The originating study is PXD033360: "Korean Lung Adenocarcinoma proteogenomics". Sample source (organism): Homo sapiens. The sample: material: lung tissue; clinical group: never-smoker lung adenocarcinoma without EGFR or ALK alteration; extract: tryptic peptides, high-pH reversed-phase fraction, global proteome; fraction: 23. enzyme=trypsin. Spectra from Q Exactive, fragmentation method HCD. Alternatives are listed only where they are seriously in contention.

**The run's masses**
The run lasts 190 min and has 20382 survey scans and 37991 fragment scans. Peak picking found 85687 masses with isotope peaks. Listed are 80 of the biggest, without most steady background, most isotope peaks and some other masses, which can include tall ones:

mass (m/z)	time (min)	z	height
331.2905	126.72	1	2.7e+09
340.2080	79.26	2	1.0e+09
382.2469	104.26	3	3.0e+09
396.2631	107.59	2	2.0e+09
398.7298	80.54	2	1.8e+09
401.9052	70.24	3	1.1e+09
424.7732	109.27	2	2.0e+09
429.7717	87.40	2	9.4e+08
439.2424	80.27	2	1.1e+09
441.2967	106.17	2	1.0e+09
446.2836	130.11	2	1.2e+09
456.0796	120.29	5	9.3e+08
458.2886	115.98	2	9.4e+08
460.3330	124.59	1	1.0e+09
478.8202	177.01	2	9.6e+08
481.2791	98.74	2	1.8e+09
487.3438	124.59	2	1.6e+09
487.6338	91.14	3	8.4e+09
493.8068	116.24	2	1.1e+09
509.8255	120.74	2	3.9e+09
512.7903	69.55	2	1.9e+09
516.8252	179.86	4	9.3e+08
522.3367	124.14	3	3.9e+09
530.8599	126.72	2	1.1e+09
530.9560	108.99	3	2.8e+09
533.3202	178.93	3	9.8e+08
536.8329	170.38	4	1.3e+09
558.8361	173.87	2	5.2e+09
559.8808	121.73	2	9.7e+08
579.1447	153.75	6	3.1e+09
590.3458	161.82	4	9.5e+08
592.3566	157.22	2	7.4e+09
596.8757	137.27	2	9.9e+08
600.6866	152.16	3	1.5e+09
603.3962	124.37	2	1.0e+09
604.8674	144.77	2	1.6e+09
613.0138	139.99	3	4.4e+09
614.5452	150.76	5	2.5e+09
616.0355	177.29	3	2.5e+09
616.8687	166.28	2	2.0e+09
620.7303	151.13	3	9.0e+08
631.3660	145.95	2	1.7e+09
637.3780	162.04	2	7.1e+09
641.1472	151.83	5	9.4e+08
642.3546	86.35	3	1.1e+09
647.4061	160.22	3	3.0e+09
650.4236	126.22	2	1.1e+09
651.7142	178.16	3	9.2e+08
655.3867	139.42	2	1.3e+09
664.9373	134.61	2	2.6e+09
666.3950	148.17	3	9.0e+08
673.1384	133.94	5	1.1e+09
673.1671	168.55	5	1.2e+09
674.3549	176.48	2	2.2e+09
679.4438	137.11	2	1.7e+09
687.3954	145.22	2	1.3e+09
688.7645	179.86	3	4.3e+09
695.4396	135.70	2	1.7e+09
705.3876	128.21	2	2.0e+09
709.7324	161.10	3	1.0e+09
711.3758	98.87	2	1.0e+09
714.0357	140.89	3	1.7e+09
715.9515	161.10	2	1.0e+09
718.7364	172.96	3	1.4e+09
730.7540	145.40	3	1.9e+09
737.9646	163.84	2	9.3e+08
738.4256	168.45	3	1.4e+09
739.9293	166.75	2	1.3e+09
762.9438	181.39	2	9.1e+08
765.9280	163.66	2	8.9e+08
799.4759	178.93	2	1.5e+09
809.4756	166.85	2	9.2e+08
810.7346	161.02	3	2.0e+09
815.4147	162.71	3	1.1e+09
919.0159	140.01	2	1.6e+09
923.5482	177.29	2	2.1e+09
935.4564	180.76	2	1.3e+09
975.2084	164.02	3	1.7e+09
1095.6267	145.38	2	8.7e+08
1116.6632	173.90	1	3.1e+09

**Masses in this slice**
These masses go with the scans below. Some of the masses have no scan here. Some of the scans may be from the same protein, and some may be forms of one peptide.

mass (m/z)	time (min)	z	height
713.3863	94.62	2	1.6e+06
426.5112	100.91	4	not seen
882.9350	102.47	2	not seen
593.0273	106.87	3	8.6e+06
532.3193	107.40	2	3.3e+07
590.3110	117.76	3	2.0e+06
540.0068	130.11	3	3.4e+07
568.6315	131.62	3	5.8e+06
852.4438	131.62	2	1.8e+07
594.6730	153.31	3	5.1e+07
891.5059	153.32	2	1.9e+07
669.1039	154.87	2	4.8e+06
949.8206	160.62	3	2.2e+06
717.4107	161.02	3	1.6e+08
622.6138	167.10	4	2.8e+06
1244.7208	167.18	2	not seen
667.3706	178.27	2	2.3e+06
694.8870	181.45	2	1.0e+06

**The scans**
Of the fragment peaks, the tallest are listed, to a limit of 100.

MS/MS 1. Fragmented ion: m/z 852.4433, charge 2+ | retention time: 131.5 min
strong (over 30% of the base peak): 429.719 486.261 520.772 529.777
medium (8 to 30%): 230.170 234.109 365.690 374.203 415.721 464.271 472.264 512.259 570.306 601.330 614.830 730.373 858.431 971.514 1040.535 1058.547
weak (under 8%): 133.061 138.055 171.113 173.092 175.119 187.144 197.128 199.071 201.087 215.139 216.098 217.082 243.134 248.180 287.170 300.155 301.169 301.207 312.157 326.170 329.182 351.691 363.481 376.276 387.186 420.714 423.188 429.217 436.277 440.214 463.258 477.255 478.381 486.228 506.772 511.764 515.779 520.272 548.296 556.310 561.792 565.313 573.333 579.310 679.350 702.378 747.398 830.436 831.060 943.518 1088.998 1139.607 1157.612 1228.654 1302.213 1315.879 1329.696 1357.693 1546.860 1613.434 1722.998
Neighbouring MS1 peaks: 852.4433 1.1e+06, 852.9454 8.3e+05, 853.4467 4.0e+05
Peak labels: y1+ 133.06, y2+ 234.11, b1+ 301.21, b2+ 464.27, b3+ 601.33, b4+ 730.37, b5+ 858.43, b6+ 971.51, b6++ 486.26, b7+ 1058.55, b7++ 529.78, b8+ 1157.61, b8++ 579.31, b9+ 1228.65, b9++ 614.83, b10+ 1357.69, b10++ 679.35, y2-H2O+ 216.10, y2-NH3+ 217.08, y3-H2O+ 329.18, b6-H2O++ 477.26, b7-H2O+ 1040.54, b7-H2O++ 520.77, b8-H2O+ 1139.61, b8-H2O++ 570.31, a2+ 436.28, a3+ 573.33, a4+ 702.38, a5+ 830.44, a6+ 943.52, a10+ 1329.70, int(VA) 171.11, int(AE-CO) 173.09, int(IT-CO) 187.14, int(IT-H2O) 197.13, int(AE) 201.09, int(IT) 215.14, int(EI) 243.13, int(VAE) 300.16, int(SVAE) 387.19, whole tag 230.17
First choice: [TMT6plex]-AYHEQLSVAEITN - near certain

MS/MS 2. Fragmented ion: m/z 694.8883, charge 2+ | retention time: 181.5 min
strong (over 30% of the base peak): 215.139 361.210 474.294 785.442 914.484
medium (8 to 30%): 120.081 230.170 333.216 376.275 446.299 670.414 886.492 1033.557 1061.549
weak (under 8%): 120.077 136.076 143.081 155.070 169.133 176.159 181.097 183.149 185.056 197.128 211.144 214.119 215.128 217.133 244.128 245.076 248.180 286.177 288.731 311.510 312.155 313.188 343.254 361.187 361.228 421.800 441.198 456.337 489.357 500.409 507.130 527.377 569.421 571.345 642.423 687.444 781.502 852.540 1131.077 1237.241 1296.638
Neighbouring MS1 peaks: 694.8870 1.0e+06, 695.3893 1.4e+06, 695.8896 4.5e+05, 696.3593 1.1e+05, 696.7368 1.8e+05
Peak labels: y2+ 215.14, b1+ 361.21, b2+ 474.29, b3+ 571.35, b4+ 670.41, b5+ 785.44, b6+ 914.48, b7+ 1061.55, y2-H2O+ 197.13, a1+ 333.22, a2+ 446.30, a4+ 642.42, a6+ 886.49, a7+ 1033.56, int(LP-CO) 183.15, int(LP) 211.14, int(DE) 245.08, int(PVD) 312.16, int(PVDE) 441.20, imm(F) 120.08, whole tag 230.17
First choice: [TMT6plex]-MLPVDEFLPV - near certain

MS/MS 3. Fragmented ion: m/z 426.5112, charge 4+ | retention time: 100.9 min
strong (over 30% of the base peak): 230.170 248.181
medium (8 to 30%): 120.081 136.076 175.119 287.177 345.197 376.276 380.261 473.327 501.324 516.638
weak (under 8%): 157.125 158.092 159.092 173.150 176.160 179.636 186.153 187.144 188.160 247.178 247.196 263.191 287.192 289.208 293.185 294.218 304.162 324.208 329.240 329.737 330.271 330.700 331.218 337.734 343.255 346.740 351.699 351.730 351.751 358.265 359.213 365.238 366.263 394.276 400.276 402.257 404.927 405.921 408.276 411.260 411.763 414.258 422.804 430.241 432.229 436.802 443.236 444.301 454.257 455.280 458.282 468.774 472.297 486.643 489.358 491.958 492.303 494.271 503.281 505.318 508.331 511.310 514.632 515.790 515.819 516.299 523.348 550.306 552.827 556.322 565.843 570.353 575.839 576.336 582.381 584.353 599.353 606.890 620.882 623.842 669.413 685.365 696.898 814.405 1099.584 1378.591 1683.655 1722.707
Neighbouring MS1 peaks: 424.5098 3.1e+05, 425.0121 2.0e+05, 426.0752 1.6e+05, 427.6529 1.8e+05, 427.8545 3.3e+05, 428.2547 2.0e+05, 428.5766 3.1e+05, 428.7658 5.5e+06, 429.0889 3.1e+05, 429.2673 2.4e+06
Peak labels: y1+ 175.12, y2+ 304.16, y4++ 287.18, y5++ 351.70, b1++ 294.22, b2++ 329.74, b3++ 380.26, b4++ 436.80, b5++ 501.32, b6++ 565.84, y1-NH3+ 158.09, y3-NH3+ 443.24, y4-NH3+ 556.32, y5-NH3+ 685.37, y6-NH3+ 814.41, y9-NH3+ 1099.58, whole tag 230.17
First choice: [TMT6plex]-K[TMT6plex]ATIEELRER - near certain

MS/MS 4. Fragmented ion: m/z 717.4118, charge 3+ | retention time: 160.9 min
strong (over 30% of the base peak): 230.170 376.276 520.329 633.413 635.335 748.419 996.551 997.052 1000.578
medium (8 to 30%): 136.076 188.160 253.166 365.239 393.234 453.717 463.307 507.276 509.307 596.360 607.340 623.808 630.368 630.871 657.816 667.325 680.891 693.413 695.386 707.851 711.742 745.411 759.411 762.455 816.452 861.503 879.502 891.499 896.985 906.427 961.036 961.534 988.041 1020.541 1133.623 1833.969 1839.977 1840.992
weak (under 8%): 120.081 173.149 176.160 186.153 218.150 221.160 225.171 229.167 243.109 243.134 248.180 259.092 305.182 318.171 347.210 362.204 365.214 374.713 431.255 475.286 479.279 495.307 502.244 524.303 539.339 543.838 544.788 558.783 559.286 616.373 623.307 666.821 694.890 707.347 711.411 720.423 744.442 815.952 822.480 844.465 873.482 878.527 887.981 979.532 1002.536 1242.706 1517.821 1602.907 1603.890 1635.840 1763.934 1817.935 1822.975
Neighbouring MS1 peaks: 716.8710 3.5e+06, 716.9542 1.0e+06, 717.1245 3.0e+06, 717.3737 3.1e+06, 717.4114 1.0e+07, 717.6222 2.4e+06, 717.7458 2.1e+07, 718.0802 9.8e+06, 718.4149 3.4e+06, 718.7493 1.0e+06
Peak labels: y1+ 376.28, y2+ 463.31, y3+ 520.33, y4+ 633.41, y5+ 762.46, y6+ 891.50, y7+ 1020.54, y8+ 1133.62, y12++ 822.48, y13++ 879.50, b1+ 393.23, b2+ 507.28, b3+ 635.34, b4+ 748.42, b5+ 861.50, b6++ 509.31, b8++ 630.37, b9++ 694.89, b10+ 1517.82, b10++ 759.41, b11++ 815.95, b12++ 844.47, b13++ 887.98, y5-H2O+ 744.44, y6-H2O+ 873.48, y7-H2O+ 1002.54, b6-NH3+ 1000.58, b8-NH3+ 1242.71, a1+ 365.24, a2+ 479.28, a3+ 607.34, a4+ 720.42, p-H2O+++ 711.41, p-NH3+++ 711.74, int(NQ) 243.11, int(IE) 243.13, int(EE) 259.09, imm(Y) 136.08, whole tag 230.17, b8++ 13C 630.87, b9++ 13C 695.39, b11++ 13C 816.45
First choice: [TMT6plex]-YNQLLRIEEELGSK[TMT6plex] - near certain

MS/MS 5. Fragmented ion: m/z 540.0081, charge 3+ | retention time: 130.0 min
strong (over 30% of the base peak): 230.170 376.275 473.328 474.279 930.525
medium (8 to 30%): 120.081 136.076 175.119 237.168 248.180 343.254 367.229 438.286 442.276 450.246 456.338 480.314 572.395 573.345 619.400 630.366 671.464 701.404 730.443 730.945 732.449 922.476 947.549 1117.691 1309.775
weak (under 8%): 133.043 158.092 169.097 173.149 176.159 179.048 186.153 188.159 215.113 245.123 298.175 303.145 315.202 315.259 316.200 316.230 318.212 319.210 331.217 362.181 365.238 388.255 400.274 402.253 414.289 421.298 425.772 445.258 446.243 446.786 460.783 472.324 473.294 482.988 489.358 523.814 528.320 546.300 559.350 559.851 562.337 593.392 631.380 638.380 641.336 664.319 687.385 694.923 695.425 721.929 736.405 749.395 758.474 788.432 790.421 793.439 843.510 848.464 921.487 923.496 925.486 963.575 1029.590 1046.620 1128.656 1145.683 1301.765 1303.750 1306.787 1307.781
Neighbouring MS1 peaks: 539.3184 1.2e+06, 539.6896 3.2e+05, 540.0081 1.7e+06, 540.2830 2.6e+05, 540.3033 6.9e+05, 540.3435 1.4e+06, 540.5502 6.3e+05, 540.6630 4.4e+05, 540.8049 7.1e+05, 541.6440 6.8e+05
Peak labels: y1+ 376.28, y2+ 473.33, y2++ 237.17, y3+ 572.40, y4+ 671.46, y6+ 843.51, y9++ 638.38, b1+ 343.25, b2+ 456.34, b3+ 619.40, b4++ 388.26, b6+ 947.55, b6++ 474.28, b7+ 1046.62, b7++ 523.81, b8+ 1145.68, b8++ 573.35, b4-NH3+ 758.47, b6-NH3+ 930.53, b7-NH3+ 1029.59, b8-NH3+ 1128.66, a1+ 315.26, a8+ 1117.69, imm(Y) 136.08, whole tag 230.17
First choice: [TMT6plex]-LLYRGDVVPK[TMT6plex] - near certain

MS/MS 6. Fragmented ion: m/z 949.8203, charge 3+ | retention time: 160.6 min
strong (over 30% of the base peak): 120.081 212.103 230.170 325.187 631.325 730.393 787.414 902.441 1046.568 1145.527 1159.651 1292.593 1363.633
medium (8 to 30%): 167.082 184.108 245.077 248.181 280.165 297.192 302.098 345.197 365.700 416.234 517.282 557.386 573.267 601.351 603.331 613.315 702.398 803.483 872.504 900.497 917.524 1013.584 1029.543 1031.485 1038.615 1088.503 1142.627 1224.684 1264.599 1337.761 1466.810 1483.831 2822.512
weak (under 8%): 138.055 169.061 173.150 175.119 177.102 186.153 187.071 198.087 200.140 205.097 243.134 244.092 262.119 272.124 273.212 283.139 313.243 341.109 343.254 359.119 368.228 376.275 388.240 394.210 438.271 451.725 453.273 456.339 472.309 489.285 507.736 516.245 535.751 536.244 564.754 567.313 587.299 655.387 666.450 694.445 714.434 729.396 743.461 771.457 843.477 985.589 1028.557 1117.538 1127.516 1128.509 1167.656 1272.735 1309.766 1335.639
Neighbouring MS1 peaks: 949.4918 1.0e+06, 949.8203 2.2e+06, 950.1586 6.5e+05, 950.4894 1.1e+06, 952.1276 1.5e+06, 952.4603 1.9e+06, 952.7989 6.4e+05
Peak labels: b1+ 345.20, b2+ 416.23, b3+ 517.28, b4+ 631.33, b5+ 730.39, b6+ 787.41, b7+ 902.44, b8+ 1031.49, b9+ 1088.50, b10+ 1145.53, b11+ 1292.59, b12+ 1363.63, y2-H2O+ 243.13, y6-H2O+ 900.50, y7-H2O+ 1029.54, y8-H2O+ 1142.63, y11-H2O+ 1466.81, b4-H2O+ 613.32, b10-H2O+ 1127.52, b10-NH3+ 1128.51, a2+ 388.24, a3+ 489.29, a4+ 603.33, a5+ 702.40, a10+ 1117.54, a11+ 1264.60, a12+ 1335.64, int(EG-H2O) 169.06, int(GF-CO) 177.10, int(PN-CO) 184.11, int(EG) 187.07, int(GF) 205.10, int(PN) 212.10, int(EN) 244.09, int(DE) 245.08, int(GGF) 262.12, int(VGD) 272.12, int(APN) 283.14, int(GDE) 302.10, int(PNI) 325.19, int(GDEG) 359.12, int(PNIL) 438.27, int(NK[TMT6plex]) 472.31, int(PNILE) 567.31, int(ENK[TMT6plex]) 601.35, int(LENK[TMT6plex]) 714.43, imm(F) 120.08, whole tag 230.17
First choice: [TMT6plex]-DATNVGDEGGFAPNILENK[TMT6plex]EGLE - near certain

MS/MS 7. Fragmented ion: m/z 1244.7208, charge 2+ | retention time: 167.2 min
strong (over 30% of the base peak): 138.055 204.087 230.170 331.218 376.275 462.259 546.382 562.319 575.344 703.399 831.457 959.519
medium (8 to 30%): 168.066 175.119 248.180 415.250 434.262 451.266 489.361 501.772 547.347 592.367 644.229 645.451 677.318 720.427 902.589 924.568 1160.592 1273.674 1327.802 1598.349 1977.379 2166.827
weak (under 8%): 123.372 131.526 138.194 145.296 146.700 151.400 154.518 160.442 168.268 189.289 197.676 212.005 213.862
Peak labels: y1+ 376.28, y2+ 489.36, y3+ 546.38, y4+ 645.45, y7+ 902.59, b1+ 331.22, b2+ 462.26, b3+ 575.34, b4+ 703.40, b5+ 831.46, b6+ 959.52, b9+ 1160.59, b10+ 1273.67, a2+ 434.26, a3+ 547.35, whole tag 230.17
First choice: [TMT6plex]-TMIQQQGGSIVNVGSIVGLK[TMT6plex] isolated at M+1 - near certain

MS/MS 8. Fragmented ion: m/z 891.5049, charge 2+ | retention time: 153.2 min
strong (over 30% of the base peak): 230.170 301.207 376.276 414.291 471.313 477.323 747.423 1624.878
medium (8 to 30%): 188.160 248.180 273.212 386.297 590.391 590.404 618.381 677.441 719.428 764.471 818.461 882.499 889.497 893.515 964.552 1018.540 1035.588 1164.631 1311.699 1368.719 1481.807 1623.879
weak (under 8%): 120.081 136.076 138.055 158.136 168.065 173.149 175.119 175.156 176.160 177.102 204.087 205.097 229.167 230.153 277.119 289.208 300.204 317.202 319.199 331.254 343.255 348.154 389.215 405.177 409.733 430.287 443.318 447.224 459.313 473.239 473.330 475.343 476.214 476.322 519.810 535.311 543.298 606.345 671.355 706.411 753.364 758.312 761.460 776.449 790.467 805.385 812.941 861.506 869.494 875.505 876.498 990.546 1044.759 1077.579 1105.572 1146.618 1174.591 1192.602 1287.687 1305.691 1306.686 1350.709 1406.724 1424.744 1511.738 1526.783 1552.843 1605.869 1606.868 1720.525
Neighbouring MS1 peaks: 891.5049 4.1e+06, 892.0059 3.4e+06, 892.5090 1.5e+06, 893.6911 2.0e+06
Peak labels: y1+ 376.28, y2+ 477.32, y3+ 590.40, y4+ 677.44, y5+ 764.47, y6+ 893.52, y7+ 964.55, y8+ 1035.59, y9+ 1164.63, y10+ 1311.70, y11+ 1368.72, y12+ 1481.81, b1+ 301.21, b2+ 414.29, b3+ 471.31, b4+ 618.38, b5+ 747.42, b6+ 818.46, b7+ 889.50, b8+ 1018.54, b9+ 1105.57, b10+ 1192.60, b11+ 1305.69, b12+ 1406.72, y2-H2O+ 459.31, y6-H2O+ 875.51, y9-H2O+ 1146.62, y11-H2O+ 1350.71, b10-H2O+ 1174.59, b11-H2O+ 1287.69, a1+ 273.21, a2+ 386.30, a3+ 443.32, a5+ 719.43, a6+ 790.47, a7+ 861.51, a8+ 990.55, a9+ 1077.58, p-H2O++ 882.50, int(GF-CO) 177.10, int(GF) 205.10, int(FE) 277.12, int(FEA) 348.15, int(GFEA) 405.18, int(LGFE) 447.22, imm(F) 120.08, whole tag 230.17, b11+ 13C 1306.69
First choice: [TMT6plex]-ALGFEAAESSLTK[TMT6plex] - near certain

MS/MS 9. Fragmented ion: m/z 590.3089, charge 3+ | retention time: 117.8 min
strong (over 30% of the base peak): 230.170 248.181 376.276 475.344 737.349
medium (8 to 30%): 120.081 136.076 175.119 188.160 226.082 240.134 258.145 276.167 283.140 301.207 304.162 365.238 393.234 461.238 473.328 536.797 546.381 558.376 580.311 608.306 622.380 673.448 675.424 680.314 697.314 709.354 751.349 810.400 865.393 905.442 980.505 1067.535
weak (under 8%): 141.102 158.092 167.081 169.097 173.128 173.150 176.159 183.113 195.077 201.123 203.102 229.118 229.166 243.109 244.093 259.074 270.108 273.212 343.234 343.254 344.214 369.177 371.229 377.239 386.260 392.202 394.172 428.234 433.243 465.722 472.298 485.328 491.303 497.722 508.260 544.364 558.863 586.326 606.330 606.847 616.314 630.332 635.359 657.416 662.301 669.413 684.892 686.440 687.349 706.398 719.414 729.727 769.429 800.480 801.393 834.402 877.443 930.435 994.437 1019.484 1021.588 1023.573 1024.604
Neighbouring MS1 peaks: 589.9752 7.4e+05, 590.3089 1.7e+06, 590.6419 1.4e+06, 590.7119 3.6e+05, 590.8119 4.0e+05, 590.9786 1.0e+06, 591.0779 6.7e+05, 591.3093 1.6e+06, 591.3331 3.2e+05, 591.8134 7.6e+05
Peak labels: y1+ 376.28, y2+ 475.34, y3+ 622.38, b1+ 301.21, b2+ 461.24, b3+ 608.31, b4+ 737.35, b5+ 834.40, b6+ 905.44, b7+ 1019.48, y4-CH4SO+ 686.44, y5-CH4SO+ 800.48, a1+ 273.21, a2+ 433.24, a3+ 580.31, a4+ 709.35, a6+ 877.44, int(PAN) 283.14, imm(F) 120.08, whole tag 230.17
First choice: [TMT6plex]-AC[Carbamidomethyl]FEPANQM[Oxidation]VK[TMT6plex] - near certain

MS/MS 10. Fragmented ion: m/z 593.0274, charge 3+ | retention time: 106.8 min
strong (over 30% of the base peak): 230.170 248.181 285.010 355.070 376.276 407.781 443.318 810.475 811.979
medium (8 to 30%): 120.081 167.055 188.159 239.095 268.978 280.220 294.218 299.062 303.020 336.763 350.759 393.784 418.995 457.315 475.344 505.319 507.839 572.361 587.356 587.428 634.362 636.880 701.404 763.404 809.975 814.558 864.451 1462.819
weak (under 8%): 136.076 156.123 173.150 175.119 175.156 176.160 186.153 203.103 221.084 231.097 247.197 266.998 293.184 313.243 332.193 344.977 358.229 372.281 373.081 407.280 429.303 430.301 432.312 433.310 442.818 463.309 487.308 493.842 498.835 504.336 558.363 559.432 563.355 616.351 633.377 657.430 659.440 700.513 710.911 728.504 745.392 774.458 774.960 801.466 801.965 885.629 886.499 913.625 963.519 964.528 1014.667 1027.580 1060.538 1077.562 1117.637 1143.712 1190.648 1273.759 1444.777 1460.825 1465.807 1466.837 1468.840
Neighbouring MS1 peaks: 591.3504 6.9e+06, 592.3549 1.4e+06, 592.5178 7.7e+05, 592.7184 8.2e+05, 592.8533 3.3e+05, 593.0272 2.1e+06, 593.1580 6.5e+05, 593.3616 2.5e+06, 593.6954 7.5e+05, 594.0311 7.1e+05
Peak labels: y1+ 376.28, y2+ 505.32, y3+ 634.36, y4+ 763.40, y5+ 864.45, y6+ 963.52, y7+ 1077.56, y8+ 1190.65, b1+ 587.43, b1++ 294.22, b2+ 700.51, b2++ 350.76, b3+ 814.56, b3++ 407.78, b4+ 913.63, b4++ 457.32, b5+ 1014.67, b5++ 507.84, b6+ 1143.71, b6++ 572.36, b7++ 636.88, b8++ 701.40, y2-H2O+ 487.31, y3-H2O+ 616.35, y4-H2O+ 745.39, y7-NH3+ 1060.54, b5-H2O++ 498.84, b6-H2O++ 563.36, a1+ 559.43, a4+ 885.63, p-NH3+++ 587.36, whole tag 230.17, y6+ 13C 964.53
First choice: [TMT6plex]-K[TMT6plex]LNVTEQ[Deamidated]EK[TMT6plex] - near certain

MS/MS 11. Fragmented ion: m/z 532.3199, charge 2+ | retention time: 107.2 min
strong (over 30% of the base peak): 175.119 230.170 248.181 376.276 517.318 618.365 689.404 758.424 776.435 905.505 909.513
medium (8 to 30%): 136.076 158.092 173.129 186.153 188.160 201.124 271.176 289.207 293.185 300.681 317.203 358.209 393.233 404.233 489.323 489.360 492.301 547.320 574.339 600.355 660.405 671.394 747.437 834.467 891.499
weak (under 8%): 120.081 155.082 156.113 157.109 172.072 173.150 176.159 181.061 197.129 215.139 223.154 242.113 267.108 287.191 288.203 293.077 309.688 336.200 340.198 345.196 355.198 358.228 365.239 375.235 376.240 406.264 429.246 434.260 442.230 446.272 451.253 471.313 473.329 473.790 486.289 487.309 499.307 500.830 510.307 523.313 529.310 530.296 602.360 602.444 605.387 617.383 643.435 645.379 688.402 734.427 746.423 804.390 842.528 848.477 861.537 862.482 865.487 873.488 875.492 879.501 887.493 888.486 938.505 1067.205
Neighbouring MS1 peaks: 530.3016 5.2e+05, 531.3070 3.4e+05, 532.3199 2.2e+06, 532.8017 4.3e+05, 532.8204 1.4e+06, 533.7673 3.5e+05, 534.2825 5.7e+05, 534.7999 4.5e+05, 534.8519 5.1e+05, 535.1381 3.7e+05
Peak labels: y1+ 175.12, y2+ 288.20, y3+ 375.24, y4+ 446.27, y5+ 547.32, y6+ 660.41, y7+ 747.44, b1+ 317.20, b2+ 404.23, b3+ 517.32, b4+ 618.37, b5+ 689.40, b6+ 776.44, y1-H2O+ 157.11, y1-NH3+ 158.09, y2-NH3+ 271.18, y3-NH3+ 358.21, y4-NH3+ 429.25, y5-H2O+ 529.31, y5-NH3+ 530.30, b3-H2O+ 499.31, b4-H2O+ 600.36, b5-H2O+ 671.39, b6-H2O+ 758.42, a1+ 289.21, a2+ 376.24, a3+ 489.32, p-H2O++ 523.31, int(SI-CO) 173.13, int(IT-H2O) 197.13, int(SI) 201.12, int(IT) 215.14, whole tag 230.17
First choice: [TMT6plex]-SSITASLR - near certain

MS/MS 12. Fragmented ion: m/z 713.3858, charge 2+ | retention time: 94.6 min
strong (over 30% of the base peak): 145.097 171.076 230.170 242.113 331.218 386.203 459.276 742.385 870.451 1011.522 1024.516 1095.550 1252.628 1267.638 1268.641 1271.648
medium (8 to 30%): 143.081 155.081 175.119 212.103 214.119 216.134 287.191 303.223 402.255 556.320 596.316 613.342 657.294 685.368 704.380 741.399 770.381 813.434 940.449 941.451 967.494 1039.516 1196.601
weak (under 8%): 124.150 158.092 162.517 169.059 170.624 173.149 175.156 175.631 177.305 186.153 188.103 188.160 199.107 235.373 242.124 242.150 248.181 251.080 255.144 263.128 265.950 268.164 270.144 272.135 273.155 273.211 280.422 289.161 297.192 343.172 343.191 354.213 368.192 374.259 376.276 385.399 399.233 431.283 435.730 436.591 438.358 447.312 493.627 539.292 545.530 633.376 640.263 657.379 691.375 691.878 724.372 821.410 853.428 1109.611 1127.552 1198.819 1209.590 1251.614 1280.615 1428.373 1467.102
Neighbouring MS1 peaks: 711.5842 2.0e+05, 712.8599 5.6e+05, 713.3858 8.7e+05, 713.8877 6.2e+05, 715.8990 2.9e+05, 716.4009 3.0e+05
Peak labels: y1+ 175.12, y3+ 289.16, y7+ 613.34, y8+ 741.40, y9++ 435.73, y12+ 1095.55, b1+ 331.22, b2+ 402.26, b3+ 459.28, b5+ 685.37, b6+ 813.43, b7+ 870.45, b9+ 1024.52, y1-NH3+ 158.09, y3-NH3+ 272.14, y6-NH3+ 539.29, y7-NH3+ 596.32, y8-NH3+ 724.37, b7-NH3+ 853.43, a1+ 303.22, a2+ 374.26, a3+ 431.28, a5+ 657.38, p-H2O++ 704.38, int(GPG) 212.10, int(PGL) 268.16, whole tag 230.17
First choice: [TMT6plex]-TAGPEQGPGLGGR - near certain

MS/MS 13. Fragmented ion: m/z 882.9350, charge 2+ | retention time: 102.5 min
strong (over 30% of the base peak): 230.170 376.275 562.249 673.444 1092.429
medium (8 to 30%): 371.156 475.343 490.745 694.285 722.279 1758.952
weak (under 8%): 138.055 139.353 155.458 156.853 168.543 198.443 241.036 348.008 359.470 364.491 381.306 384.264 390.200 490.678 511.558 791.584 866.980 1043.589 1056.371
Peak labels: y1+ 376.28, y2+ 475.34, y4+ 673.44, y8+ 1043.59, b1+ 390.20, b3+ 562.25, b4+ 722.28, b8+ 1092.43, a4+ 694.29, int(PSAD) 371.16, whole tag 230.17
First choice: [TMT6plex]-C[Carbamidomethyl]GDC[Carbamidomethyl]PSADPTVK[TMT6plex] - near certain

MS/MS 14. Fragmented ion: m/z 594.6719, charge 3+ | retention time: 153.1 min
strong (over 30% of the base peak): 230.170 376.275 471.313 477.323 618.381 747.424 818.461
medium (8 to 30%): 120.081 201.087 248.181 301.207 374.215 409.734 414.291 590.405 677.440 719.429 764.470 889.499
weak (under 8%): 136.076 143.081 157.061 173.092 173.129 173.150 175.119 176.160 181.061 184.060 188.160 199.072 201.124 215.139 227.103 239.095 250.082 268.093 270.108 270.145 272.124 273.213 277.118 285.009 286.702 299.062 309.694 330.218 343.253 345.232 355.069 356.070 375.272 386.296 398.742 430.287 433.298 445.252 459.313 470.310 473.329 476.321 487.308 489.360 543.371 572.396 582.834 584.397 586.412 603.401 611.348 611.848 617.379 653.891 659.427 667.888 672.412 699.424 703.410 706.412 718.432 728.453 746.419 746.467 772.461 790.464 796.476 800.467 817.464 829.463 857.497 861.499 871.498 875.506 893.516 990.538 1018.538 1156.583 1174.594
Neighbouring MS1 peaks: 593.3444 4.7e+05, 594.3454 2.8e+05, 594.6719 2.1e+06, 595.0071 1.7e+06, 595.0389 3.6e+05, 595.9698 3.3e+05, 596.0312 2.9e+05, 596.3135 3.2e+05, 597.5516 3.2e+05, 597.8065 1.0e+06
Same neutral mass as scan 8, in a different charge state and at about the same time. The peaks in common include scan 8's b7+, b8+, y1+, y2+, y3+, y4+, y5+ and y6+.
Peak labels: y1+ 376.28, y2+ 477.32, y3+ 590.41, y4+ 677.44, y5+ 764.47, y6+ 893.52, b1+ 301.21, b2+ 414.29, b3+ 471.31, b4+ 618.38, b5+ 747.42, b6+ 818.46, b7+ 889.50, b8+ 1018.54, y2-H2O+ 459.31, y3-H2O+ 572.40, y3-H2O++ 286.70, y4-H2O+ 659.43, y4-H2O++ 330.22, y5-H2O+ 746.47, y6-H2O+ 875.51, b10-H2O+ 1174.59, a1+ 273.21, a2+ 386.30, a5+ 719.43, a6+ 790.46, a7+ 861.50, int(AA) 143.08, int(EA-CO) 173.09, int(SL-CO) 173.13, int(EA) 201.09, int(SL) 201.12, int(LT) 215.14, int(EAA) 272.12, int(FE) 277.12, imm(F) 120.08, whole tag 230.17
First choice: [TMT6plex]-ALGFEAAESSLTK[TMT6plex] - near certain

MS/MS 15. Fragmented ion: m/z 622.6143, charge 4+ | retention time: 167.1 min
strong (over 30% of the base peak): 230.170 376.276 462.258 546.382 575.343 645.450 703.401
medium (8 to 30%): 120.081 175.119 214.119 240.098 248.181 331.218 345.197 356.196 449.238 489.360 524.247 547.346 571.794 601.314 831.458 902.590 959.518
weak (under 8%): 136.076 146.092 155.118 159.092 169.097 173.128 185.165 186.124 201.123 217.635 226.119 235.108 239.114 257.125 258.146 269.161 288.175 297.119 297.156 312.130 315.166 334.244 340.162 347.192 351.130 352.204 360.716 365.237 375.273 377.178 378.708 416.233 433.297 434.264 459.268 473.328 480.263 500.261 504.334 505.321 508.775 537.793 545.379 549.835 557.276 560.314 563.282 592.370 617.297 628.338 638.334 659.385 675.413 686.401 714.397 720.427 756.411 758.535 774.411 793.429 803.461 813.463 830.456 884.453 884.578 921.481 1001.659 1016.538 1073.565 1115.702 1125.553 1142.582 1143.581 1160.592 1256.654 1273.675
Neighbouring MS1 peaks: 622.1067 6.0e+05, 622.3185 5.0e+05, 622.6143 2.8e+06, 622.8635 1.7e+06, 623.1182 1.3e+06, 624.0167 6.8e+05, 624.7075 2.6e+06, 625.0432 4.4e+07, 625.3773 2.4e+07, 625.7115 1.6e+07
Peak labels: y1+ 376.28, y2+ 489.36, y3+ 546.38, y4+ 645.45, y5+ 758.54, y7+ 902.59, y8+ 1001.66, y9+ 1115.70, b1+ 331.22, b2+ 462.26, b3+ 575.34, b4+ 703.40, b5+ 831.46, b6+ 959.52, b7+ 1016.54, b8+ 1073.57, b9+ 1160.59, b10+ 1273.68, y7-H2O+ 884.58, y9-NH3++ 549.84, b9-H2O+ 1142.58, b10-NH3+ 1256.65, a2+ 434.26, a3+ 547.35, a5+ 803.46, int(SI-CO) 173.13, int(VN-CO) 186.12, int(SI) 201.12, int(VN) 214.12, int(QQ) 257.13, int(GSI) 258.15, int(GGSI) 315.17, whole tag 230.17, b9-H2O+ 13C 1143.58
First choice: [TMT6plex]-TMIQQQGGSIVNVGSIVGLK[TMT6plex] - near certain

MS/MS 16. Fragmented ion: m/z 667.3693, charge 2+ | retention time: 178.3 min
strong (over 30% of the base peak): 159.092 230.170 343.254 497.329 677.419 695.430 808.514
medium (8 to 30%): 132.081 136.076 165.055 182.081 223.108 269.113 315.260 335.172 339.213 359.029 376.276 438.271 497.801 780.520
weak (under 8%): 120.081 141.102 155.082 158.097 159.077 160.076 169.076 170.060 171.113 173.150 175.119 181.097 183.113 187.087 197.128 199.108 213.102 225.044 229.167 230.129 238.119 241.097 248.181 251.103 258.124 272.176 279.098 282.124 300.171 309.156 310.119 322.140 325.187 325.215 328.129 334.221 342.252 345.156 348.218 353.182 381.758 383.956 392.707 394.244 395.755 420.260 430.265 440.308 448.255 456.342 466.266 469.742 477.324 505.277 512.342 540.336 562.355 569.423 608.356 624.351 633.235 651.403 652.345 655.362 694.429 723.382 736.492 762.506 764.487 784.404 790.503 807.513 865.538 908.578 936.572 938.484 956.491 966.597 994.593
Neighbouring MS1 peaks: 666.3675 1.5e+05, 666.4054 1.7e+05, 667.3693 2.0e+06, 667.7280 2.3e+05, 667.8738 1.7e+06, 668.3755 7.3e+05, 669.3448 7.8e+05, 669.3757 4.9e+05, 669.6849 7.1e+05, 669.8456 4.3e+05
Peak labels: y1+ 182.08, y2+ 269.11, b1+ 343.25, b2+ 440.31, b3+ 497.33, b5+ 695.43, b6+ 808.51, b7+ 994.59, y2-H2O+ 251.10, y3-H2O+ 322.14, b5-H2O+ 677.42, b6-H2O+ 790.50, a1+ 315.26, a6+ 780.52, a7+ 966.60, int(PG) 155.08, int(AS) 159.08, int(PT-CO) 171.11, int(PT-H2O) 181.10, int(PT) 199.11, int(WA-CO) 230.13, int(WA) 258.12, int(LW-CO) 272.18, int(LW) 300.17, int(WAS) 345.16, int(PGPT) 353.18, int(PGPTL) 466.27, int(PGPTLW) 652.35, imm(Y) 136.08, imm(W) 159.09, whole tag 230.17
First choice: [TMT6plex]-LPGPTLWASY - near certain

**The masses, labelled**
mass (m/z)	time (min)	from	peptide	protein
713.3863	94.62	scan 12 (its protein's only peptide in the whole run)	[TMT6plex]-TAGPEQGPGLGGR	NOM1 (rests on one peptide)
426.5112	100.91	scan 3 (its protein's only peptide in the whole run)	[TMT6plex]-K[TMT6plex]ATIEELRER	UHRF2 (rests on one peptide)
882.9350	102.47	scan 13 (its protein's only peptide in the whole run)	[TMT6plex]-C[Carbamidomethyl]GDC[Carbamidomethyl]PSADPTVK[TMT6plex]	ELP1 (rests on one peptide)
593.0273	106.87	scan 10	[TMT6plex]-K[TMT6plex]LNVTEQ[Deamidated]EK[TMT6plex]	ENO1
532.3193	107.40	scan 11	[TMT6plex]-SSITASLR	TUBA1A (or a close relative)
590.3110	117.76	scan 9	[TMT6plex]-AC[Carbamidomethyl]FEPANQM[Oxidation]VK[TMT6plex]	TUBA1A (or a close relative)
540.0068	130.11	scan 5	[TMT6plex]-LLYRGDVVPK[TMT6plex]	TUBA1A (or a close relative)
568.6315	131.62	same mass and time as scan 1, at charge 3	[TMT6plex]-AYHEQLSVAEITN	TUBA1A (or a close relative)
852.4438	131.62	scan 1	[TMT6plex]-AYHEQLSVAEITN	TUBA1A (or a close relative)
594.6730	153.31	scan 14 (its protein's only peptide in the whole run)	[TMT6plex]-ALGFEAAESSLTK[TMT6plex]	BPIFB1 (rests on one peptide)
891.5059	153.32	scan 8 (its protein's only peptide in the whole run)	[TMT6plex]-ALGFEAAESSLTK[TMT6plex]	BPIFB1 (rests on one peptide)
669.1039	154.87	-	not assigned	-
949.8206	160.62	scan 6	[TMT6plex]-DATNVGDEGGFAPNILENK[TMT6plex]EGLE	ENO1
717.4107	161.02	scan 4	[TMT6plex]-YNQLLRIEEELGSK[TMT6plex]	ENO1
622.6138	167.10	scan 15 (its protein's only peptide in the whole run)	[TMT6plex]-TMIQQQGGSIVNVGSIVGLK[TMT6plex]	CBR4 (rests on one peptide)
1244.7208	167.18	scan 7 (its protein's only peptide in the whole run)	[TMT6plex]-TMIQQQGGSIVNVGSIVGLK[TMT6plex] isolated at M+1	CBR4 (rests on one peptide)
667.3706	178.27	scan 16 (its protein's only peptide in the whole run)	[TMT6plex]-LPGPTLWASY	APRT (rests on one peptide)
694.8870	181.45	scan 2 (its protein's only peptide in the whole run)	[TMT6plex]-MLPVDEFLPV	COLGALT1 (or a close relative) (rests on one peptide)

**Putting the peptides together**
- Scans 1, 5, 9 and 11: 4 peptides of Tubulin alpha-1A chain (TUBA1A, Q71U36). These scans cover residues 236-243, 281-304 and 317-326 of its 451 residues. Each could also come from a close relative.
- Scans 4, 6 and 10: 3 peptides of Alpha-enolase (ENO1, P06733). These scans cover residues 81-89, 203-225 and 407-420 of its 434 residues.